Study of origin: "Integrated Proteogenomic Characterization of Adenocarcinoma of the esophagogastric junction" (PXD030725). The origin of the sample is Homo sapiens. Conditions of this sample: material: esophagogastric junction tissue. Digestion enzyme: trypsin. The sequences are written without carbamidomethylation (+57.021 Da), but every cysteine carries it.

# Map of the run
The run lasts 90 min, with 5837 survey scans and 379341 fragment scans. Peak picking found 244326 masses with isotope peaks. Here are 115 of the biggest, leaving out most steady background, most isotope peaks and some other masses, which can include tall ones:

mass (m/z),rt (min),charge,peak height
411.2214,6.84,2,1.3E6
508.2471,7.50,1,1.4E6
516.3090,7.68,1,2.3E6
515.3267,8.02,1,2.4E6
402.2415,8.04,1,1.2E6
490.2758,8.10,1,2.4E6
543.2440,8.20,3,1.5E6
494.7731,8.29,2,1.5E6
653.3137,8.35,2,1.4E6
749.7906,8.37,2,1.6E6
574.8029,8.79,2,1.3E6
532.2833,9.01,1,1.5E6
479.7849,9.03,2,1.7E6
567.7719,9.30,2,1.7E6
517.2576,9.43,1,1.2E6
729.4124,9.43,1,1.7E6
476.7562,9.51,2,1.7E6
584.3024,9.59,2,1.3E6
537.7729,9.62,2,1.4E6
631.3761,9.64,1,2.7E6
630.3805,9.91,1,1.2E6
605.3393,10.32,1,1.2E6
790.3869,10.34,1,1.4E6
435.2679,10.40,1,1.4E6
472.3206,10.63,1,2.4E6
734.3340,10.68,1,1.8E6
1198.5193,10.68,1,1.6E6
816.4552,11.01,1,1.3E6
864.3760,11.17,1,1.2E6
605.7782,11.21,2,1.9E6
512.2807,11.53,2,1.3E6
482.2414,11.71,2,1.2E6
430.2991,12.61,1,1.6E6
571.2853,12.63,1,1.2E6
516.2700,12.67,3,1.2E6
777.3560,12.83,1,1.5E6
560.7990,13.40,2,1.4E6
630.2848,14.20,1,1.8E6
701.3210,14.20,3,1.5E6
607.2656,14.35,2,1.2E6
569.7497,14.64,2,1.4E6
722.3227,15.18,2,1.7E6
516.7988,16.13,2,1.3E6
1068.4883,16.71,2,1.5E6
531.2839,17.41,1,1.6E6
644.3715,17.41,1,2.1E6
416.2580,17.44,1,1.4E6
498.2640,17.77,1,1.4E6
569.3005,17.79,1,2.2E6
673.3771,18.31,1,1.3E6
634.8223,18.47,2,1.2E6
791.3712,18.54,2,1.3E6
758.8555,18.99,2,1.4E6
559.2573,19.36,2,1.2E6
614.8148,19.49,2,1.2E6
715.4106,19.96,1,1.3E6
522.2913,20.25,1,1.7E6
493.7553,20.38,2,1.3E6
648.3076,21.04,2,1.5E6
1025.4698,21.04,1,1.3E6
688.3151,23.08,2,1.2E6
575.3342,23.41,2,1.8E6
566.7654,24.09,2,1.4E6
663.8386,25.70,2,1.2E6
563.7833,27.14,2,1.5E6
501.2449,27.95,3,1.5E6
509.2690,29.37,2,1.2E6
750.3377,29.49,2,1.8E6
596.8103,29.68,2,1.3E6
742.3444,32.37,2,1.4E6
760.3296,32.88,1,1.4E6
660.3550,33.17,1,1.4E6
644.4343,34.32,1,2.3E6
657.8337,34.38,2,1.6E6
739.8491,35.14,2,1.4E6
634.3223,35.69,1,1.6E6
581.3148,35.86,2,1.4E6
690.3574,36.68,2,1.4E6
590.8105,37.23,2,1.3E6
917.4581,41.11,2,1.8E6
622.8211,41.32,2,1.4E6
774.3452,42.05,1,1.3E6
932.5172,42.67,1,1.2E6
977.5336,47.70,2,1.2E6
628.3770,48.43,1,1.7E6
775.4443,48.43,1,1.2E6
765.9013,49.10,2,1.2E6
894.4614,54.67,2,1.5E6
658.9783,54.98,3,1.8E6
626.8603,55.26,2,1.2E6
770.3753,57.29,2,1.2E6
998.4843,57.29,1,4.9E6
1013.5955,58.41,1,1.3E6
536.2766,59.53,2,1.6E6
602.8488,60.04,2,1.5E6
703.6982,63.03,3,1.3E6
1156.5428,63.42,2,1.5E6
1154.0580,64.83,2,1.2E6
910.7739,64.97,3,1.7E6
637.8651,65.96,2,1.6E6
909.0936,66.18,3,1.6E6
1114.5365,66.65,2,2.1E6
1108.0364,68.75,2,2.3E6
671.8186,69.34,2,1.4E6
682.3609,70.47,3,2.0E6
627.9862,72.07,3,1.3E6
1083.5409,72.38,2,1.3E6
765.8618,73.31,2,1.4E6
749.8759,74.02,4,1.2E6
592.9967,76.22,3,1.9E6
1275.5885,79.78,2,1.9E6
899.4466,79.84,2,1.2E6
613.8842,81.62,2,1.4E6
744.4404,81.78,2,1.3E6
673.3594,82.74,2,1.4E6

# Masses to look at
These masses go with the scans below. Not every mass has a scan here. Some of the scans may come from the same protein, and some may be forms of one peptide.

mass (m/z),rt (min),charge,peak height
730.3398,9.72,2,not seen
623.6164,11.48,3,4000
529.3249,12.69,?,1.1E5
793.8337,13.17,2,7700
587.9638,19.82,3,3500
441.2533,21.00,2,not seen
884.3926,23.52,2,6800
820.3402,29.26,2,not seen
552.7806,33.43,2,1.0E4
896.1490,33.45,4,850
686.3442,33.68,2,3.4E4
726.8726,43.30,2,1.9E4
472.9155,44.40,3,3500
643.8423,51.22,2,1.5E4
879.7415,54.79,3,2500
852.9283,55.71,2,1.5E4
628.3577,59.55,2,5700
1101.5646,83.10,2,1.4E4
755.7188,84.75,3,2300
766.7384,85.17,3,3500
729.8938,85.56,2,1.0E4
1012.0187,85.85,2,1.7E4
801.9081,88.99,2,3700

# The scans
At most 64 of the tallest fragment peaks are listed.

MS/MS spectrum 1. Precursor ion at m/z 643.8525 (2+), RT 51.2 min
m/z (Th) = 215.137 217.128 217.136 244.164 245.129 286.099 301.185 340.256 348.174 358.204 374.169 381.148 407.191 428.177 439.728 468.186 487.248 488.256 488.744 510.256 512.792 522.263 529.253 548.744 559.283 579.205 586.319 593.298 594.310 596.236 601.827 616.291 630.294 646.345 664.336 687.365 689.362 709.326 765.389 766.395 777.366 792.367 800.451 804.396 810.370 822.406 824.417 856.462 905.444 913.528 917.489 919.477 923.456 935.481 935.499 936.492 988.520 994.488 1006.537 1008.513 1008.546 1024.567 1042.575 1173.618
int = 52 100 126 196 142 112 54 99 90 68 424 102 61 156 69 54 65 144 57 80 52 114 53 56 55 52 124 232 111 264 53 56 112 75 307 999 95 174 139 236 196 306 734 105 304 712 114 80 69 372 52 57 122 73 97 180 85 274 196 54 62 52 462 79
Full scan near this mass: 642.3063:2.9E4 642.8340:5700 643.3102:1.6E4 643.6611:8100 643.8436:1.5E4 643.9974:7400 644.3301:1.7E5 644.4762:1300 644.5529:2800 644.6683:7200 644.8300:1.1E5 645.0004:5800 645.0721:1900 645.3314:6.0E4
Peak identities: 244.16 y2, 358.20 y3, 487.25 y4, 586.32 y5, 687.37 y6, 913.53 y8, 1042.58 y9, 1173.62 y10, 245.13 b2, 374.17 b3, 800.45 b7, 1024.57 y9-H2O, 512.79 y9-H2O++, 217.14 a2
First choice: LMEIITVENPK
Reliability: 99%
Close rivals: none found
Source protein: Golgi-specific brefeldin A-resistance guanine nucleotide exchange factor 1 (GBF1, Q92538)
Probably co-isolated: GHDASQITLALGTAASYPR (3+, m/z 643.66): 381.15 b4, 522.26 y4, 593.30 y5, 596.24 b6, 664.34 y6, 709.33 b7, 765.39 y7, 810.37 b8, 822.41 y8, 923.46 b9, 994.49 b10

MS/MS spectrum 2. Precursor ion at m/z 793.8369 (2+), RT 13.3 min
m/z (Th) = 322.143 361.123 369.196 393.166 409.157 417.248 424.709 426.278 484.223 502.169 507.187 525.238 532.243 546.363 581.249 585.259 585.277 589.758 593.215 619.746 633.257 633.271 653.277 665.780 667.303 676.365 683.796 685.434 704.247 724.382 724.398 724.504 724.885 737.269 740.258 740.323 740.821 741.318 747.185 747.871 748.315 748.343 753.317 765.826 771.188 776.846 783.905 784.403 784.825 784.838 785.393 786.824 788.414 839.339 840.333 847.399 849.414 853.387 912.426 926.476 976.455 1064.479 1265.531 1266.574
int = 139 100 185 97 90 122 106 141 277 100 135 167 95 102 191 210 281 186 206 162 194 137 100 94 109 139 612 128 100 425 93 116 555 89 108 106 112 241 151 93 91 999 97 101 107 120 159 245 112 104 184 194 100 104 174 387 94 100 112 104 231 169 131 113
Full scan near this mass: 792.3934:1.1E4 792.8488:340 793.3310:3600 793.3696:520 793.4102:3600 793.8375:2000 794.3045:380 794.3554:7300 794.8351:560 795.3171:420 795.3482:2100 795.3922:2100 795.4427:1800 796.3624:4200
Peak identities: 369.20 y3, 484.22 y4, 585.28 y5, 748.34 y6, 847.40 y7, 976.46 y8, 532.24 y9++, 589.76 y10++, 1265.53 y11, 633.27 y11++, 683.80 y12++, 322.14 b3, 839.34 b8, 581.25 y10-NH3++, 593.22 b6-H2O, 784.84 precursor-H2O++
First choice: GYTSDSEVYTDHGR
Reliability: 99%
Close rivals: none found
Source protein: Golgi-specific brefeldin A-resistance guanine nucleotide exchange factor 1 (GBF1, Q92538)

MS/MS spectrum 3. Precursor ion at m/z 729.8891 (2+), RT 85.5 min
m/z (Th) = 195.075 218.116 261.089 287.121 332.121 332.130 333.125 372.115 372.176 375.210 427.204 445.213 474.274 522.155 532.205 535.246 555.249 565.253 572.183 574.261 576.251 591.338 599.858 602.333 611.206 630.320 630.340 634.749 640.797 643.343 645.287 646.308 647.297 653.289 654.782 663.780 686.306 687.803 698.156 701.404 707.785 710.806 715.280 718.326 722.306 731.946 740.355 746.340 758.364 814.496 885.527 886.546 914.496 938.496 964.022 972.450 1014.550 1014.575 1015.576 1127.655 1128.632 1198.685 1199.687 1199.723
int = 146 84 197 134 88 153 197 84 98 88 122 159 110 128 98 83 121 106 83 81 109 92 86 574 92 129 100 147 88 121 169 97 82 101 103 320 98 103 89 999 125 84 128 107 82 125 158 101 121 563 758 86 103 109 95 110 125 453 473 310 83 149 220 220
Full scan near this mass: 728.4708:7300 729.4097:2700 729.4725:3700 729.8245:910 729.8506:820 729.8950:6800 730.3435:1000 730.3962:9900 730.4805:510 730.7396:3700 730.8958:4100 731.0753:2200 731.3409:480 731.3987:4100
Peak identities: 474.27 y3, 602.33 y4, 701.40 y5, 814.50 y6, 885.53 y7, 1014.58 y8, 1127.66 y9, 1198.69 y10, 599.86 y10++, 261.09 b2, 332.13 b3, 445.21 b4, 574.26 b5, 645.29 b6, 758.36 b7, 591.34 y10-NH3++, 427.20 b4-H2O, 740.36 b7-H2O, 1015.58 y8 isotope, 1199.69 y10 isotope
First choice: EMALEAIVQLWR
Reliability: 99%
Close rivals: none found
Source protein: Golgi-specific brefeldin A-resistance guanine nucleotide exchange factor 1 (GBF1, Q92538)

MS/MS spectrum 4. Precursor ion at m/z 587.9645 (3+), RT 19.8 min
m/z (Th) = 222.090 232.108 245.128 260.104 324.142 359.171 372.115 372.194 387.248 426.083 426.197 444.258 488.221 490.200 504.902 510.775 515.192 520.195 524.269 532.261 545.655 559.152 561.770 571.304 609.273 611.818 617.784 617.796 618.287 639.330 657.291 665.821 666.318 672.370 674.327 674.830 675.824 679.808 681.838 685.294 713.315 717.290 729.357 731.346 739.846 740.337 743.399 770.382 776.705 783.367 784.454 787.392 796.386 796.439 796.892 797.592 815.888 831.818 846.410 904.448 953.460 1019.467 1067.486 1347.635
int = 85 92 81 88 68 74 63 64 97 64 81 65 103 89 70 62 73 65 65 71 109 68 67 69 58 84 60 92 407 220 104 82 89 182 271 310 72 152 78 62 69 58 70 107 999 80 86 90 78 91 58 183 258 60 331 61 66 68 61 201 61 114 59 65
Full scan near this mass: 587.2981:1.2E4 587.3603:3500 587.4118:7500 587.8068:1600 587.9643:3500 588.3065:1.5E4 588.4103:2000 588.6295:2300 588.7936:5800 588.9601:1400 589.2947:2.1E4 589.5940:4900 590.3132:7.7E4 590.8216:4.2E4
Peak identities: 639.33 y5, 904.45 y7, 1019.47 y8, 617.78 y10++, 1347.64 y11, 674.33 y11++, 739.85 y12++, 796.39 y13++, 743.40 b7, 609.27 y10-NH3++, 665.82 y11-NH3++, 787.39 y13-H2O++, 359.17 int MLN, 666.32 y11-NH3++ isotope, 674.83 y11++ isotope, 796.89 y13++ isotope
First choice: AVIMLNTDQHNHNVR
Reliability: 99%
Close rivals: none found
Source protein: Golgi-specific brefeldin A-resistance guanine nucleotide exchange factor 1 (GBF1, Q92538)

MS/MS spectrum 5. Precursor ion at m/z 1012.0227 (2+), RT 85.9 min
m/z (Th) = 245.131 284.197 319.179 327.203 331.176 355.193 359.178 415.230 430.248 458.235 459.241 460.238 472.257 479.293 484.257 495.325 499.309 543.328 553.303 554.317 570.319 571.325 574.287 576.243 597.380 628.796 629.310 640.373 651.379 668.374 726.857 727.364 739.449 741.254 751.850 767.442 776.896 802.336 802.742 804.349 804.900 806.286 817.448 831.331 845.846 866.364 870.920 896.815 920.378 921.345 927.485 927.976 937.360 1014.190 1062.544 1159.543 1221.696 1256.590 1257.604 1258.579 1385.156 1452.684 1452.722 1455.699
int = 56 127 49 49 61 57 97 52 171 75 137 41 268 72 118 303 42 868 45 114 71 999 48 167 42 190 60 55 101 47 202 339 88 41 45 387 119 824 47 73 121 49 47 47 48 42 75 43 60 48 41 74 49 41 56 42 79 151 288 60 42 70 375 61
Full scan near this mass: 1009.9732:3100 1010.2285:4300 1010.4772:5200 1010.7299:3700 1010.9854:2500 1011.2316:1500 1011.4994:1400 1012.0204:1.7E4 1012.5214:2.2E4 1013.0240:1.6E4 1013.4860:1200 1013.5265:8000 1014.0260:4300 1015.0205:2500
Peak identities: 576.24 y5, 802.34 y7, 1159.54 y10, 1256.59 y11, 628.80 y11++, 1452.72 y13, 726.86 y13++, 804.90 y15++, 284.20 b3, 415.23 b4, 472.26 b5, 571.33 b6, 668.37 b7, 767.44 b8, 1221.70 b12, 553.30 b6-H2O, 543.33 a6, 739.45 a8, 245.13 int LM, 651.38 int PVPFPI, 727.36 y13++ isotope
First choice: GILMGVPVPFPIPEPDGCK
Reliability: 99%
Close rivals: none found
Source protein: NPC intracellular cholesterol transporter 2 (NPC2, P61916)

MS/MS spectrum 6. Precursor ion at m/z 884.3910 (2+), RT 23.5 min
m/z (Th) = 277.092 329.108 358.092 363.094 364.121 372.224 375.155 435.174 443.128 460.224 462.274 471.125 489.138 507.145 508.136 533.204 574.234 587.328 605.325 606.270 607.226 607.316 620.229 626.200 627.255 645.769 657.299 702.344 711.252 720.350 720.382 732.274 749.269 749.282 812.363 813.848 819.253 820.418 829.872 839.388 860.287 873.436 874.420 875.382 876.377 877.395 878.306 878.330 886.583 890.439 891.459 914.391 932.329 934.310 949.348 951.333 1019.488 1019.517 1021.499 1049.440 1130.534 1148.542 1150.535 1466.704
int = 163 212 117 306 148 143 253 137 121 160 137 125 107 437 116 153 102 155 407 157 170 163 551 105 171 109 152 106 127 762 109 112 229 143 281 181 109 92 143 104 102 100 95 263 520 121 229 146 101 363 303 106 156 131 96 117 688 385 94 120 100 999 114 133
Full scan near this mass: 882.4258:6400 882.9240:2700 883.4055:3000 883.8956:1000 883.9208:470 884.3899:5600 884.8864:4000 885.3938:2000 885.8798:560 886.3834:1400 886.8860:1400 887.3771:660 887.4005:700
Peak identities: 605.33 y6, 720.35 y7, 1019.49 y10, 1148.54 y11, 812.36 y15++, 507.15 b5, 620.23 b6, 749.28 b7, 878.33 b8, 949.35 b9, 372.22 y3-H2O, 702.34 y7-H2O, 873.44 y9-NH3, 1130.53 y11-H2O, 489.14 b5-H2O, 277.09 a3, 875.38 precursor-H2O++, 363.09 int CSD
First choice: SGCSDLEEAVDSGADKK
Reliability: 99%
Close rivals: none found
Source protein: Golgi-specific brefeldin A-resistance guanine nucleotide exchange factor 1 (GBF1, Q92538)

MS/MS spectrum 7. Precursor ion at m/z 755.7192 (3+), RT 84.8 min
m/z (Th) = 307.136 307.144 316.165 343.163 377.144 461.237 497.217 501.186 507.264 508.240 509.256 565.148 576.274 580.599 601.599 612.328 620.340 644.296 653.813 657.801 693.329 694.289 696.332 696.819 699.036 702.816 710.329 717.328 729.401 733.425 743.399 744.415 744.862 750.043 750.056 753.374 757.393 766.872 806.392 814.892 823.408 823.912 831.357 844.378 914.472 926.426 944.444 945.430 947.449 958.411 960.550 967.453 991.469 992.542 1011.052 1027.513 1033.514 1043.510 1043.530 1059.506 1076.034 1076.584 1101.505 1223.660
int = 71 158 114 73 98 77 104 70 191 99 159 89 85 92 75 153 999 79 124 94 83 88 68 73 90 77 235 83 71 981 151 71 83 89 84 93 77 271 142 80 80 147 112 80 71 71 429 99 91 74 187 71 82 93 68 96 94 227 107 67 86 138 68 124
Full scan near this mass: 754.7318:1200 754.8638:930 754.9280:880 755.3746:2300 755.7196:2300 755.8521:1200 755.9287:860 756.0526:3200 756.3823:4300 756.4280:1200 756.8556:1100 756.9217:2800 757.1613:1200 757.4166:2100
Peak identities: 307.14 y2, 507.26 y4, 620.34 y5, 733.43 y6, 960.55 y8, 944.44 b9, 1043.51 b10, 710.33 b13++, 766.87 b14++, 823.41 b15++, 753.37 y13-H2O++, 926.43 b9-H2O, 644.30 b12-H2O++, 814.89 b15-NH3++, 914.47 b17-H2O++, 750.04 precursor-NH3+++, 343.16 int DNL, 377.14 int FDN, 823.91 b15++ isotope
First choice: ISAHYGLSDVFDNLIISLCK
Reliability: 90%
Close rivals: none found
Source protein: Golgi-specific brefeldin A-resistance guanine nucleotide exchange factor 1 (GBF1, Q92538)

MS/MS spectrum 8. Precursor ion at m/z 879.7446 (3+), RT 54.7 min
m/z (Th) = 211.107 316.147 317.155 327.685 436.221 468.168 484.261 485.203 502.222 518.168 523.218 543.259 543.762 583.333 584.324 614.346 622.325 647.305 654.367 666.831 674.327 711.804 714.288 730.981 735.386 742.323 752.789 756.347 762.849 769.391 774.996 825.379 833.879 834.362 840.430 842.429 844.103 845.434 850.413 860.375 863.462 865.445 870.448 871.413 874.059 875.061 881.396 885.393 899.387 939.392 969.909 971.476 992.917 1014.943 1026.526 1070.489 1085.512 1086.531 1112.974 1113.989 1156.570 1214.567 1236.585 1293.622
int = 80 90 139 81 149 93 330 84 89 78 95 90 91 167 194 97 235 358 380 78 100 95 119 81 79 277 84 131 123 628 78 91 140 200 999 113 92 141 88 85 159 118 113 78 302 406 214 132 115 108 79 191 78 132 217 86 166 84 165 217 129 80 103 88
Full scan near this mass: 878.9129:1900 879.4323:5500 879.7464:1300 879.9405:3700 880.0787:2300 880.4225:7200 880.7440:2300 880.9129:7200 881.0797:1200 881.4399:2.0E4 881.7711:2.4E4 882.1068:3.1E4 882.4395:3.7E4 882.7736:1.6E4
Peak identities: 484.26 y4, 583.33 y5, 654.37 y6, 327.69 y6++, 769.39 y7, 840.43 y8, 971.48 y9, 1085.51 y10, 543.26 y10++, 1214.57 y11, 1112.97 y21++, 833.88 b16++, 899.39 b17++, 874.06 precursor-NH3+++, 543.76 y10++ isotope
First choice: ALIDPTHEGTAEGMENMADAVTHAR
Reliability: 90%
Close rivals: none found
Source protein: Golgi-specific brefeldin A-resistance guanine nucleotide exchange factor 1 (GBF1, Q92538)

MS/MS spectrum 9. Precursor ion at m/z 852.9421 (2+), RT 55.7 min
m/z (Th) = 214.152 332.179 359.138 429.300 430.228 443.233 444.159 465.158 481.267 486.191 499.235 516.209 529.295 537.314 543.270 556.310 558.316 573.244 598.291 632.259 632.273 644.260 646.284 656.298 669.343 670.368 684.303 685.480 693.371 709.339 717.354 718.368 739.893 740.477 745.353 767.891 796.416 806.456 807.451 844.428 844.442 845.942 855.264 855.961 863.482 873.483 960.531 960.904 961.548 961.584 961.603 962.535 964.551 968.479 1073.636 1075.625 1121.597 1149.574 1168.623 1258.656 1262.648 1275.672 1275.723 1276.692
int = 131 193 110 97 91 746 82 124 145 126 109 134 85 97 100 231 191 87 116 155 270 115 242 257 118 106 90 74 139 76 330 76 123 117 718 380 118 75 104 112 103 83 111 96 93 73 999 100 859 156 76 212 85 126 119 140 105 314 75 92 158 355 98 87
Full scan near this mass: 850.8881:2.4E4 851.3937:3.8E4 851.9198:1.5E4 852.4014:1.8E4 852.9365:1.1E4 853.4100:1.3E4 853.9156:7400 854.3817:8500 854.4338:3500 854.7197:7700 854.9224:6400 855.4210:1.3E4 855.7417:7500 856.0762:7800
Peak identities: 443.23 y5, 556.31 y6, 693.37 y7, 806.46 y8, 863.48 y9, 960.53 y10, 1073.64 y11, 537.31 y11++, 1275.67 y13, 767.89 y16++, 632.27 b7, 745.35 b8, 1149.57 b12, 1262.65 b13, 1258.66 y13-NH3, 499.24 b6-H2O, 717.35 a8, 844.43 precursor-NH3++
First choice: AVGMASDIPGLHLPGGGR
Reliability: 99%
Close rivals: none found
Source protein: Golgi-specific brefeldin A-resistance guanine nucleotide exchange factor 1 (GBF1, Q92538)

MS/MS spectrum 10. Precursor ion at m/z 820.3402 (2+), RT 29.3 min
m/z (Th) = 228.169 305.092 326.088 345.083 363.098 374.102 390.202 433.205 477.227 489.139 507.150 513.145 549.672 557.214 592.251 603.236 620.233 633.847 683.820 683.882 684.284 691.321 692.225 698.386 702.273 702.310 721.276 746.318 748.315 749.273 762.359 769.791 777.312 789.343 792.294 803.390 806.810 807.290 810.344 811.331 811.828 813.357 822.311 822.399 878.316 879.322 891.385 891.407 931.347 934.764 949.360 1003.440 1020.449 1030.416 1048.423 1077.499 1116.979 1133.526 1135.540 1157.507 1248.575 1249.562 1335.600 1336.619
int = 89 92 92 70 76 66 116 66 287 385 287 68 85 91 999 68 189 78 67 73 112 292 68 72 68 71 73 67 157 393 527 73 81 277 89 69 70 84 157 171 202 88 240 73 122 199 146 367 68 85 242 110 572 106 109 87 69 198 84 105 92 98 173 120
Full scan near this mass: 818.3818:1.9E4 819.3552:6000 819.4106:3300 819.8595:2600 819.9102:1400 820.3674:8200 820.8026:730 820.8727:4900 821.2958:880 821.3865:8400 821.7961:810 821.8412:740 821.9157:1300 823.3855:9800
Compared with scan 6, the neutral mass is about 128.10 Da lighter. Shared peaks include that scan's b5, b6, b7, b8 and b9. Moved by the same mass, divided by the ion's charge: that scan's y6 to 477.23 (y5 here), y7 to 592.25 (y6 here), y10 to 891.41 (y9 here), y11 to 1020.45 (y10 here), y15++ to 748.32 (y14++ here).
Peak identities: 390.20 y4, 477.23 y5, 592.25 y6, 691.32 y7, 762.36 y8, 891.41 y9, 1020.45 y10, 1133.53 y11, 1248.58 y12, 1335.60 y13, 748.32 y14++, 305.09 b3, 507.15 b5, 620.23 b6, 749.27 b7, 878.32 b8, 949.36 b9, 1048.42 b10, 1003.44 y10-NH3, 489.14 b5-H2O, 931.35 b9-H2O, 1030.42 b10-H2O, 721.28 a7, 811.33 precursor-H2O++, 811.83 precursor-NH3++, 363.10 int CSD
First choice: SGCSDLEEAVDSGADK
Reliability: 99%
Close rivals: none found
Source protein: Golgi-specific brefeldin A-resistance guanine nucleotide exchange factor 1 (GBF1, Q92538)

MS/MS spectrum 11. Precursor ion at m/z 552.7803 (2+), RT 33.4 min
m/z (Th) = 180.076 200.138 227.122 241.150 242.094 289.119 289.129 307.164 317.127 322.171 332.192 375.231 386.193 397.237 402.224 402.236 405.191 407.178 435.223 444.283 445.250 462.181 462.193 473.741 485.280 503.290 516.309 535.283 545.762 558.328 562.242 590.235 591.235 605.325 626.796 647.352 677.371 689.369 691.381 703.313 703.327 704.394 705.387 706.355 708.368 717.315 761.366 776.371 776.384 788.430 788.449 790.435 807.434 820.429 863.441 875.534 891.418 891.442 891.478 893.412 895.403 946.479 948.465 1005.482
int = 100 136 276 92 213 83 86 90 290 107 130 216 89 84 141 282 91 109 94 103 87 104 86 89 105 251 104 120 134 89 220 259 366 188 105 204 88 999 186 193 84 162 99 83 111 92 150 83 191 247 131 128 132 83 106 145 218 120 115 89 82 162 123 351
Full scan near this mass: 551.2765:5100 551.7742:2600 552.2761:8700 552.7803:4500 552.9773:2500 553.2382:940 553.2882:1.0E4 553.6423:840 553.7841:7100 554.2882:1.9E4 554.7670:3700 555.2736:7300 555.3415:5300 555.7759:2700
Peak identities: 375.23 y3, 503.29 y4, 689.37 y5, 788.43 y6, 948.47 y7, 1005.48 y8, 317.13 b3, 485.28 y4-H2O, 289.13 a3
First choice: VGCVWQTVR
Reliability: 99%
Close rivals: none found
Source protein: Golgi-specific brefeldin A-resistance guanine nucleotide exchange factor 1 (GBF1, Q92538)

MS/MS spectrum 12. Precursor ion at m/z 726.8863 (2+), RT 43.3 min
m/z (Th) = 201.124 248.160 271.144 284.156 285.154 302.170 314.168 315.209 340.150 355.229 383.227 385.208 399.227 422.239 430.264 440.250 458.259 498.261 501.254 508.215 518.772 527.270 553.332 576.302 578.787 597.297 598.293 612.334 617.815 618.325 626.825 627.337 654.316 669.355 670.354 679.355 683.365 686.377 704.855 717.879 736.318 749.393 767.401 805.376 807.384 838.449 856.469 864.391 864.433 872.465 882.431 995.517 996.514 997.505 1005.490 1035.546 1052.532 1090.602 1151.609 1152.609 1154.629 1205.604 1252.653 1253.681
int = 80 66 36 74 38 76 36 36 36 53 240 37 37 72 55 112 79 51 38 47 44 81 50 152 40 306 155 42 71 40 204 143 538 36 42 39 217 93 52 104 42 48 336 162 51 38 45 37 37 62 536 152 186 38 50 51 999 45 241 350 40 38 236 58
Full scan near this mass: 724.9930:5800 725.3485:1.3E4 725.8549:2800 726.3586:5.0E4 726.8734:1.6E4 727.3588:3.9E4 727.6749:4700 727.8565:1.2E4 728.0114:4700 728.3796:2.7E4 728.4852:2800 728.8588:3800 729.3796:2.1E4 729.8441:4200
Peak identities: 248.16 y2, 597.30 y5, 654.32 y6, 767.40 y7, 882.43 y8, 995.52 y9, 498.26 y9++, 1052.53 y10, 1151.61 y11, 576.30 y11++, 1252.65 y12, 626.83 y12++, 683.37 y13++, 201.12 b2, 302.17 b3, 458.26 b5, 686.38 b7, 856.47 b9, 1090.60 b11, 1205.60 b12, 749.39 y7-H2O, 864.43 y8-H2O, 617.82 y12-H2O++, 618.33 y12-NH3++, 284.16 b3-H2O, 383.23 b4-H2O, 440.25 b5-H2O, 553.33 b6-H2O, 430.26 a5, 717.88 precursor-H2O++, 385.21 int VGLD, 996.51 y9 isotope
First choice: SLTVGLDLGPHDTK
Reliability: 99%
Close rivals: none found
Source protein: Golgi-specific brefeldin A-resistance guanine nucleotide exchange factor 1 (GBF1, Q92538)

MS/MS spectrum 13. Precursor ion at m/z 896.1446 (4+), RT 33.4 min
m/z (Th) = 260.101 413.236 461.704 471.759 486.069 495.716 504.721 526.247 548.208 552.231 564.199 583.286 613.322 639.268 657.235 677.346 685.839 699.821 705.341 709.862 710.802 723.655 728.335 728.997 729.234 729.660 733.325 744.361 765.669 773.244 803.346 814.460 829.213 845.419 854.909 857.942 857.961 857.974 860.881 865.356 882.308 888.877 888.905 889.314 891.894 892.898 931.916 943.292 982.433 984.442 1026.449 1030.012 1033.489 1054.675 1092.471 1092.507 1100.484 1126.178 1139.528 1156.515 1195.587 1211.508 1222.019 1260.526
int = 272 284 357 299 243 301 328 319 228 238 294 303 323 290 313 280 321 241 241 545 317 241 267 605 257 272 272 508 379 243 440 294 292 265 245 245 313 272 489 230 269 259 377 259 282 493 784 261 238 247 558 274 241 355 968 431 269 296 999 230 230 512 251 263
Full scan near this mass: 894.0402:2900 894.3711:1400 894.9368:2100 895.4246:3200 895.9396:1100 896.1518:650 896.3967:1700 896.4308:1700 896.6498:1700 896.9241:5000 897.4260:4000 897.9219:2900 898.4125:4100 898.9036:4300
Peak identities: 803.35 y14++, 931.92 y17++, 982.43 y18++, 1092.47 y20++, 1156.52 y21++, 1222.02 y22++, 1026.45 b10, 1139.53 b11, 699.82 b13++, 728.34 b14++, 705.34 y6-NH3, 504.72 b10-H2O++, 891.89 precursor-NH3++++
First choice: TSLSQDHDAALMQGYTASVDSTHQEDAPSHPER
Reliability: 90%
Close rivals: none found
Source protein: C2 domain-containing protein 2 (C2CD2, Q9Y426)

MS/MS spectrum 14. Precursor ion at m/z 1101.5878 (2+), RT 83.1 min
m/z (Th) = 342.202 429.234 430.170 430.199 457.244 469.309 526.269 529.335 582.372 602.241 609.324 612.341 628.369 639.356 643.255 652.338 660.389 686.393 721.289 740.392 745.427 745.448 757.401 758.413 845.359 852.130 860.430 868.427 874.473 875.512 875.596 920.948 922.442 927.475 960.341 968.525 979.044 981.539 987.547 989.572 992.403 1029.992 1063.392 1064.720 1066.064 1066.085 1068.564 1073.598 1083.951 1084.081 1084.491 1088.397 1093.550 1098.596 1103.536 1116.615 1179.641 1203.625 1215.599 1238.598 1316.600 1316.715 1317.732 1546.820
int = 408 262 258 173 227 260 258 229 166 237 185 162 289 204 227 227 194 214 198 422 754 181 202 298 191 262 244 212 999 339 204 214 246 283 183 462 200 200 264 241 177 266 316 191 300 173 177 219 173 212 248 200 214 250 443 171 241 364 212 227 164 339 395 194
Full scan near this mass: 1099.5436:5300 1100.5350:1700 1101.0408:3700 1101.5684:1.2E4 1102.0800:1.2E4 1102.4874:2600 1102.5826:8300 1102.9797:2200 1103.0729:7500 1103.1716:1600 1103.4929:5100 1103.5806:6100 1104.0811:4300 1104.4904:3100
Peak identities: 745.43 y6, 874.47 y7, 987.55 y8, 1116.62 y9, 1203.63 y10, 1316.72 y11, 1546.82 y13, 342.20 b3, 757.40 b7, 1215.60 b11, 1098.60 y9-H2O, 868.43 b8-H2O, 1068.56 b10-H2O
First choice: EVLNSITELSEIEPNVFLR
Reliability: 99%
Close rivals: none found
Source protein: Golgi-specific brefeldin A-resistance guanine nucleotide exchange factor 1 (GBF1, Q92538)

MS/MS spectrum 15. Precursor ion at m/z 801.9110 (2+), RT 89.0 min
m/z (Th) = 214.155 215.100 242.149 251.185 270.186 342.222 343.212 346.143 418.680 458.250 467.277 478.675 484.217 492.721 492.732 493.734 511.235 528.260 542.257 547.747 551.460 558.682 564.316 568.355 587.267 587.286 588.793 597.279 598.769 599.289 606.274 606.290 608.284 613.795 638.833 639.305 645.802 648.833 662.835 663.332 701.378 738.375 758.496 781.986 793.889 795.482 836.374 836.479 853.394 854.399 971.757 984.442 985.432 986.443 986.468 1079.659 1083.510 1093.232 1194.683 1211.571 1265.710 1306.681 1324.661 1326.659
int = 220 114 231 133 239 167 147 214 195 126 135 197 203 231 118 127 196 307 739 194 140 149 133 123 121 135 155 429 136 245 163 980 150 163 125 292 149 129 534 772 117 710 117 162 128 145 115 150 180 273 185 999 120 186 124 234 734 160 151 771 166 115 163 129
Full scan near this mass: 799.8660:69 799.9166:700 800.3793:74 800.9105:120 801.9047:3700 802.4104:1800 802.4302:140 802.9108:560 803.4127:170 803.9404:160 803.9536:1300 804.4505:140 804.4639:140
Peak identities: 639.31 b6, 738.38 b7, 853.39 b8, 984.44 b9, 492.72 b9++, 1083.51 b10, 542.26 b10++, 1211.57 b11, 606.29 b11++, 1324.66 b12, 662.84 b12++, 597.28 b11-H2O++, 214.16 int QL-CO, 215.10 int VD, 242.15 int QL, 346.14 int VDM, 663.33 b12++ isotope
First choice: SAEHTLVDMVQLLF
Reliability: 99%
Close rivals: none found
Source protein: Golgi-specific brefeldin A-resistance guanine nucleotide exchange factor 1 (GBF1, Q92538)

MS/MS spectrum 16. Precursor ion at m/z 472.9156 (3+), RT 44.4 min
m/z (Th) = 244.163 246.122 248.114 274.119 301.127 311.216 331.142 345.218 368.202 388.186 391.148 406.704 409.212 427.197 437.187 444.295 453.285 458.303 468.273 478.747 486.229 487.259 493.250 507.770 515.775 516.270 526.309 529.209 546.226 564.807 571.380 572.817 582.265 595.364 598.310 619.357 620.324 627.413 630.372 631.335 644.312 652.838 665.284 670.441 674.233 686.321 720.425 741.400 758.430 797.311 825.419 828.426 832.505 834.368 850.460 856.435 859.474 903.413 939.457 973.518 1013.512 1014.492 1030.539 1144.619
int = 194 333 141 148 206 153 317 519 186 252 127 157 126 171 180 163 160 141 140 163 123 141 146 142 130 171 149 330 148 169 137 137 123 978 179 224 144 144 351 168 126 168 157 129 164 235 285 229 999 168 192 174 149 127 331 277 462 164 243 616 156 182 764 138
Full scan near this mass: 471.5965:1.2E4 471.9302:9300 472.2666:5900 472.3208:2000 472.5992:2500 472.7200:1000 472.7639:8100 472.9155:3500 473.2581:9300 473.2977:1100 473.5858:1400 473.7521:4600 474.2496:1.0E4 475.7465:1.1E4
Peak identities: 345.22 y3, 458.30 y4, 595.36 y5, 758.43 y6, 859.47 y7, 973.52 y8, 487.26 y8++, 1030.54 y9, 515.78 y9++, 274.12 b2, 741.40 y6-NH3, 478.75 y8-NH3++, 1013.51 y9-NH3, 246.12 a2, 331.14 int CLG
First choice: ICLGNTYHLGLR
Reliability: 99%
Close rivals: none found
Source protein: Queuine tRNA-ribosyltransferase catalytic subunit 1 (QTRT1, Q9BXR0)

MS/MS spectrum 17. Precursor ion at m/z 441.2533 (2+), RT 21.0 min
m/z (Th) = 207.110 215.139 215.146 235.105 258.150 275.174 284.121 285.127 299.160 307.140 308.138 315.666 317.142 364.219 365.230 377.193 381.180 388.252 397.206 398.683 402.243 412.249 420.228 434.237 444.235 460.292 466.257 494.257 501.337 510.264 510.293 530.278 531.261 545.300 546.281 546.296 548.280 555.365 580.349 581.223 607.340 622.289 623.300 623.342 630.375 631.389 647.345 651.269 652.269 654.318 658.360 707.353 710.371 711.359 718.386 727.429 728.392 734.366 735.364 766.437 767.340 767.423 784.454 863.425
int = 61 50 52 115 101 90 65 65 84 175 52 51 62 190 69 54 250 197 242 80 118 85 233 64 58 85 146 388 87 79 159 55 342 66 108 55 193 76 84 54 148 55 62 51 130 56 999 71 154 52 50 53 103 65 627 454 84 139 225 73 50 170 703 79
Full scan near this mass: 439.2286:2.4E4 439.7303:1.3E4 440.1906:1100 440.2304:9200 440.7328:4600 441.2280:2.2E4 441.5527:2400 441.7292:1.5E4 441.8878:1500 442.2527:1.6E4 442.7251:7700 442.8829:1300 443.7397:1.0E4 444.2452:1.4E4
Peak identities: 388.25 y3, 501.34 y4, 630.38 y5, 727.43 y6, 364.22 y6++, 784.45 y7, 494.26 b5, 607.34 b6, 766.44 y7-H2O, 767.42 y7-NH3, 284.12 int GPE, 397.21 int GPEL
First choice: PGPELIQK
Reliability: 99%
Close rivals: none found
Source protein: Queuine tRNA-ribosyltransferase catalytic subunit 1 (QTRT1, Q9BXR0)

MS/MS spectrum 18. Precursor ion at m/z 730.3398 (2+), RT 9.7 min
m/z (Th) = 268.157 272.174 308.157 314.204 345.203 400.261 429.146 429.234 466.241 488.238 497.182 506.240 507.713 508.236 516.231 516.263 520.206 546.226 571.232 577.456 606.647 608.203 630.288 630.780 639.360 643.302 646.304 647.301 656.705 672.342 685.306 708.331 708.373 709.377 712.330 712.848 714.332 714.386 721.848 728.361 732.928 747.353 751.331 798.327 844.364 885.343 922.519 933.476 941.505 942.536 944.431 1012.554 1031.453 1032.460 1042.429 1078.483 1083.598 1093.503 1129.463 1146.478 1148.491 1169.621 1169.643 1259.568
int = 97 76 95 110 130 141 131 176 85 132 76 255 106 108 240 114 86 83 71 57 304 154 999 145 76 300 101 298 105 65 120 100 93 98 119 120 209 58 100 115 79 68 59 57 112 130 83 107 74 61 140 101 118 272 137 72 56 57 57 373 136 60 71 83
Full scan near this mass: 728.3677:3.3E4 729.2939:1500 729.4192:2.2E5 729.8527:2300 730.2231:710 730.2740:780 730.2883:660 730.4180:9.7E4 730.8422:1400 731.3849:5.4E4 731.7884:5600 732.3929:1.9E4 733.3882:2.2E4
Peak identities: 506.24 y4, 643.30 y5, 714.33 y6, 944.43 y8, 1031.45 y9, 516.23 y9++, 1146.48 y10, 1259.57 y11, 630.29 y11++, 314.20 b3, 429.23 b4, 516.26 b5, 507.71 y9-NH3++, 1129.46 y10-NH3, 728.36 b7-H2O
First choice: TVIDSTEAHCQAK
Reliability: 99%
Close rivals: none found
Source protein: Golgi-specific brefeldin A-resistance guanine nucleotide exchange factor 1 (GBF1, Q92538)

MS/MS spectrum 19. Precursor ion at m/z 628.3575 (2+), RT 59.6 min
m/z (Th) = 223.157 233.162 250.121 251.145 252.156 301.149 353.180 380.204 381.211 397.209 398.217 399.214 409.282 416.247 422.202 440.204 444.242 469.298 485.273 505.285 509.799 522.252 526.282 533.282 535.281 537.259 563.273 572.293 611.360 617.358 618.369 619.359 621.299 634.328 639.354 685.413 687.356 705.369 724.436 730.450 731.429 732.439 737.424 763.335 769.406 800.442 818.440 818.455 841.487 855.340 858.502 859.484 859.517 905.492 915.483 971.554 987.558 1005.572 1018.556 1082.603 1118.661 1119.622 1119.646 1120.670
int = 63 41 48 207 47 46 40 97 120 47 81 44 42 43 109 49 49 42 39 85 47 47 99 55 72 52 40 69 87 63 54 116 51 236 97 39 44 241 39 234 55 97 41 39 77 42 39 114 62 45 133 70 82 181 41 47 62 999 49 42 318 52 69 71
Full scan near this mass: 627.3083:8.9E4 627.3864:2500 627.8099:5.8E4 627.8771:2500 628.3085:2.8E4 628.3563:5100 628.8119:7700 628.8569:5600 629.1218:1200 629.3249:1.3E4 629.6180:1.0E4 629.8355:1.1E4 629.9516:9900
Peak identities: 617.36 y5, 730.45 y6, 858.50 y7, 1005.57 y8, 1118.66 y9, 398.22 b3, 526.28 b4, 639.35 b5, 841.49 y7-NH3, 987.56 y8-H2O, 380.20 b3-H2O, 223.16 a2, 619.36 precursor-H2O++
First choice: HLFQLLSIER
Reliability: 99%
Close rivals: none found
Source protein: Golgi-specific brefeldin A-resistance guanine nucleotide exchange factor 1 (GBF1, Q92538)

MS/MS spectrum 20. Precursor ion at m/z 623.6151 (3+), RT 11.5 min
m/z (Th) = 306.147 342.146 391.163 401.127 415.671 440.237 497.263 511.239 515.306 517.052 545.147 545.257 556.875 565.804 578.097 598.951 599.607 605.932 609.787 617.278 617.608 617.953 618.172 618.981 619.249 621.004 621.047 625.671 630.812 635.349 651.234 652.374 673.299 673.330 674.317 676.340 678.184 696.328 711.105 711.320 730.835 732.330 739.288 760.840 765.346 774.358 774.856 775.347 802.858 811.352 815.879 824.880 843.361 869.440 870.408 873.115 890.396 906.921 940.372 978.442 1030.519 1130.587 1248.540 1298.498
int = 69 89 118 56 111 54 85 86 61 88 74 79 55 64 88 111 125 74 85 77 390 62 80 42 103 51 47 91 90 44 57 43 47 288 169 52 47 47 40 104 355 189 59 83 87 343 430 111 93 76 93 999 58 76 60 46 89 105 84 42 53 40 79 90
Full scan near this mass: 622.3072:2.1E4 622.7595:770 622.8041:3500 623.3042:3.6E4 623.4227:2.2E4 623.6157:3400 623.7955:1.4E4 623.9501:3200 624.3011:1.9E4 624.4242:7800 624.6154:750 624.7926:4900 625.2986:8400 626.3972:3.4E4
Relative to scan 2, this peptide measures about 282.16 Da heavier. Moved by the same mass, divided by the ion's charge: scan 2's y6 to 1030.52 (y9 here), y9++ to 673.33 (y12++ here), y10++ to 730.84 (y13++ here), y11++ to 774.36 (y14++ here), y12++ to 824.88 (y15++ here).
Peak identities: 1030.52 y9, 673.33 y12++, 730.84 y13++, 774.36 y14++, 824.88 y15++, 765.35 y14-H2O++, 815.88 y15-H2O++, 391.16 b4-H2O, 617.61 precursor-H2O+++, 774.86 y14++ isotope
First choice: GYTSDSEVYTDHGRPGK
Reliability: 90%
Close rivals: none found
Source protein: Golgi-specific brefeldin A-resistance guanine nucleotide exchange factor 1 (GBF1, Q92538)

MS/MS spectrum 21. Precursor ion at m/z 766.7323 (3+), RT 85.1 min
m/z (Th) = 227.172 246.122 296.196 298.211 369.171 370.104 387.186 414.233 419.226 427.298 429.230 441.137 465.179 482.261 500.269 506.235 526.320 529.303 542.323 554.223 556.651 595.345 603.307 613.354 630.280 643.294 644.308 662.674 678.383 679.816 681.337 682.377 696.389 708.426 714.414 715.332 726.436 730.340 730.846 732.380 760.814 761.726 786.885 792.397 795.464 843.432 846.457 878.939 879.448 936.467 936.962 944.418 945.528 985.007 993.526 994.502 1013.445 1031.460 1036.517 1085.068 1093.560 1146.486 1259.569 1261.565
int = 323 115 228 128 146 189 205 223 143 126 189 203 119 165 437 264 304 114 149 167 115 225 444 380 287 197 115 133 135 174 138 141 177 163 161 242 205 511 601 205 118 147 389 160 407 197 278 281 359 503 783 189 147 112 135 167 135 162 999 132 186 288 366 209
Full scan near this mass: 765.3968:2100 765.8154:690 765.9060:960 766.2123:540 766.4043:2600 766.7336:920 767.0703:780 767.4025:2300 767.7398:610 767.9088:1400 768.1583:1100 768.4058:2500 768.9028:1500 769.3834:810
Compared with scan 18, the neutral mass is about 838.51 Da heavier. Shared peaks include that scan's y4, y5, y8, y9, y10, y11 and y11++.
Peak identities: 506.24 y4, 643.29 y5, 944.42 y8, 1031.46 y9, 1146.49 y10, 1259.57 y11, 630.28 y11++, 679.82 y12++, 730.34 y13++, 786.89 y14++, 843.43 y15++, 878.94 y16++, 936.47 y17++, 1036.52 y19++, 227.17 b2, 427.30 b4, 542.32 b5, 613.35 b6, 726.44 b7, 1013.45 y9-H2O, 296.20 b3-H2O, 595.35 b6-H2O, 708.43 b7-H2O, 298.21 int ALL, 387.19 int SLDA, 429.23 int LSLD, 730.85 y13++ isotope, 936.96 y17++ isotope
First choice: LLSLDALLTVIDSTEAHCQAK
Reliability: 99%
Close rivals: none found
Source protein: Golgi-specific brefeldin A-resistance guanine nucleotide exchange factor 1 (GBF1, Q92538)

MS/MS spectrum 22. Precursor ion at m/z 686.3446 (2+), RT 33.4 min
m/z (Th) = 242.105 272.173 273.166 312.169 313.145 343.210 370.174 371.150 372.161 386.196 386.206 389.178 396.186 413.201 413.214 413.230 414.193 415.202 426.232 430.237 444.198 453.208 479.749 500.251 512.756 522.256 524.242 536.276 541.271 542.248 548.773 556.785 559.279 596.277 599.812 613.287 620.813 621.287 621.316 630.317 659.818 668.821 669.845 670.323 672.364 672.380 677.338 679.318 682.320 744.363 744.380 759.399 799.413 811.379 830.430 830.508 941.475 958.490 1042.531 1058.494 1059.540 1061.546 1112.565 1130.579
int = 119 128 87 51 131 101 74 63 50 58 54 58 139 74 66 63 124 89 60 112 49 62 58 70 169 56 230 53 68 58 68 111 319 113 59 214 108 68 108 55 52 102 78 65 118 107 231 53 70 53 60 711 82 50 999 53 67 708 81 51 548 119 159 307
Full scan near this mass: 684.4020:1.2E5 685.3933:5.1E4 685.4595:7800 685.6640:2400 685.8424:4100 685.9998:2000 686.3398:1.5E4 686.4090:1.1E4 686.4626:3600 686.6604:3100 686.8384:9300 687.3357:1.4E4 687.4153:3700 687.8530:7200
Peak identities: 272.17 y2, 343.21 y3, 430.24 y4, 559.28 y5, 672.36 y6, 759.40 y7, 830.43 y8, 958.49 y9, 479.75 y9++, 1059.54 y10, 1130.58 y11, 313.15 b4, 414.19 b5, 542.25 b6, 613.29 b7, 413.21 y4-NH3, 541.27 y5-H2O, 941.48 y9-NH3, 1042.53 y10-NH3, 1112.57 y11-H2O, 556.79 y11-H2O++, 620.81 y13-H2O++, 621.32 y13-NH3++, 396.19 b5-H2O, 524.24 b6-H2O, 596.28 b7-NH3, 682.32 b8-H2O, 677.34 precursor-H2O++
First choice: [+42.0106]-AGAATQASLESAPR
Reliability: 99%
Close rivals: none found
Source protein: Queuine tRNA-ribosyltransferase catalytic subunit 1 (QTRT1, Q9BXR0)

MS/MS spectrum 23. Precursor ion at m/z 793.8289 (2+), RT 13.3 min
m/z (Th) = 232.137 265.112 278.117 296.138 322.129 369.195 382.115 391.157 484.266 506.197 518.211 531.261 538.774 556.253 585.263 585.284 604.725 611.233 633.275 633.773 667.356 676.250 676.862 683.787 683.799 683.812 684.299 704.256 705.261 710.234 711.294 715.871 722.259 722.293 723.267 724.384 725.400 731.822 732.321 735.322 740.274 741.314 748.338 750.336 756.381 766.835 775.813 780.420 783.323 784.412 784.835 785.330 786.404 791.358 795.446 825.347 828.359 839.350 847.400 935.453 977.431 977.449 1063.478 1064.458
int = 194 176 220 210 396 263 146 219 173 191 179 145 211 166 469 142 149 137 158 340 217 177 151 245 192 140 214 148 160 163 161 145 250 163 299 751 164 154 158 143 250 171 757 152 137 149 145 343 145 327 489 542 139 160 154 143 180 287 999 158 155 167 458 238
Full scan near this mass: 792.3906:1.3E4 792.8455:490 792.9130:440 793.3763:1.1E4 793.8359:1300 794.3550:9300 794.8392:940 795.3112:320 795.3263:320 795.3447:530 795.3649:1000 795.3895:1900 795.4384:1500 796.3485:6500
Same precursor as scan 2 and at about the same time. Shared peaks include that scan's b8, y3, y5, y6, y7, y11++ and y12++.
Peak identities: 232.14 y2, 369.20 y3, 585.28 y5, 748.34 y6, 847.40 y7, 1063.48 y9, 633.28 y11++, 683.80 y12++, 611.23 b6, 740.27 b7, 839.35 b8, 391.16 b4-H2O, 506.20 b5-H2O, 722.26 b7-H2O, 784.84 precursor-H2O++, 785.33 precursor-NH3++, 684.30 y12++ isotope
First choice: GYTSDSEVYTDHGR
Reliability: 99%
Close rivals: none found
Source protein: Golgi-specific brefeldin A-resistance guanine nucleotide exchange factor 1 (GBF1, Q92538)

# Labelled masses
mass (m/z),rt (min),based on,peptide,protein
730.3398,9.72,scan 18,TVIDSTEAHCQAK,GBF1
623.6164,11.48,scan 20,GYTSDSEVYTDHGRPGK,GBF1
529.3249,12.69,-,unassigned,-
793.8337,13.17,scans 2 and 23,GYTSDSEVYTDHGR,GBF1
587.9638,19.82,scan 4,AVIMLNTDQHNHNVR,GBF1
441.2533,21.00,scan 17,PGPELIQK,QTRT1
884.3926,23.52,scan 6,SGCSDLEEAVDSGADKK,GBF1
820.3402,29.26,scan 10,SGCSDLEEAVDSGADK,GBF1
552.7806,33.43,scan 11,VGCVWQTVR,GBF1
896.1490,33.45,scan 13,TSLSQDHDAALMQGYTASVDSTHQEDAPSHPER,C2CD2
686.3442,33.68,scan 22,[+42.0106]-AGAATQASLESAPR,QTRT1
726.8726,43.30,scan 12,SLTVGLDLGPHDTK,GBF1
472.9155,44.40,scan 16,ICLGNTYHLGLR,QTRT1
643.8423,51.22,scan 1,LMEIITVENPK,GBF1
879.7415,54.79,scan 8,ALIDPTHEGTAEGMENMADAVTHAR,GBF1
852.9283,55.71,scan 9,AVGMASDIPGLHLPGGGR,GBF1
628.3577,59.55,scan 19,HLFQLLSIER,GBF1
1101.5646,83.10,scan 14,EVLNSITELSEIEPNVFLR,GBF1
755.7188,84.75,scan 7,ISAHYGLSDVFDNLIISLCK,GBF1
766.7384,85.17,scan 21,LLSLDALLTVIDSTEAHCQAK,GBF1
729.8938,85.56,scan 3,EMALEAIVQLWR,GBF1
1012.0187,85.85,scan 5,GILMGVPVPFPIPEPDGCK,NPC2
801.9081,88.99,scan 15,SAEHTLVDMVQLLF,GBF1

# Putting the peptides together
- Scans 1, 2, 3, 4, 6, 7, 8, 9, 10, 11, 12, 14, 15, 18, 19, 20, 21 and 23: 17 peptides of Golgi-specific brefeldin A-resistance guanine nucleotide exchange factor 1 (GBF1, Q92538). These scans cover residues 48-66, 96-120, 180-193, 461-470, 503-513, 520-531, 576-596, 635-652, 660-676, 830-844, 965-984, 1172-1180, 1316-1332 and 1375-1388 of its 1860 residues.
- Scans 16, 17 and 22: 3 peptides of Queuine tRNA-ribosyltransferase catalytic subunit 1 (QTRT1, Q9BXR0). These scans cover residues 2-15 and 69-88 of its 403 residues.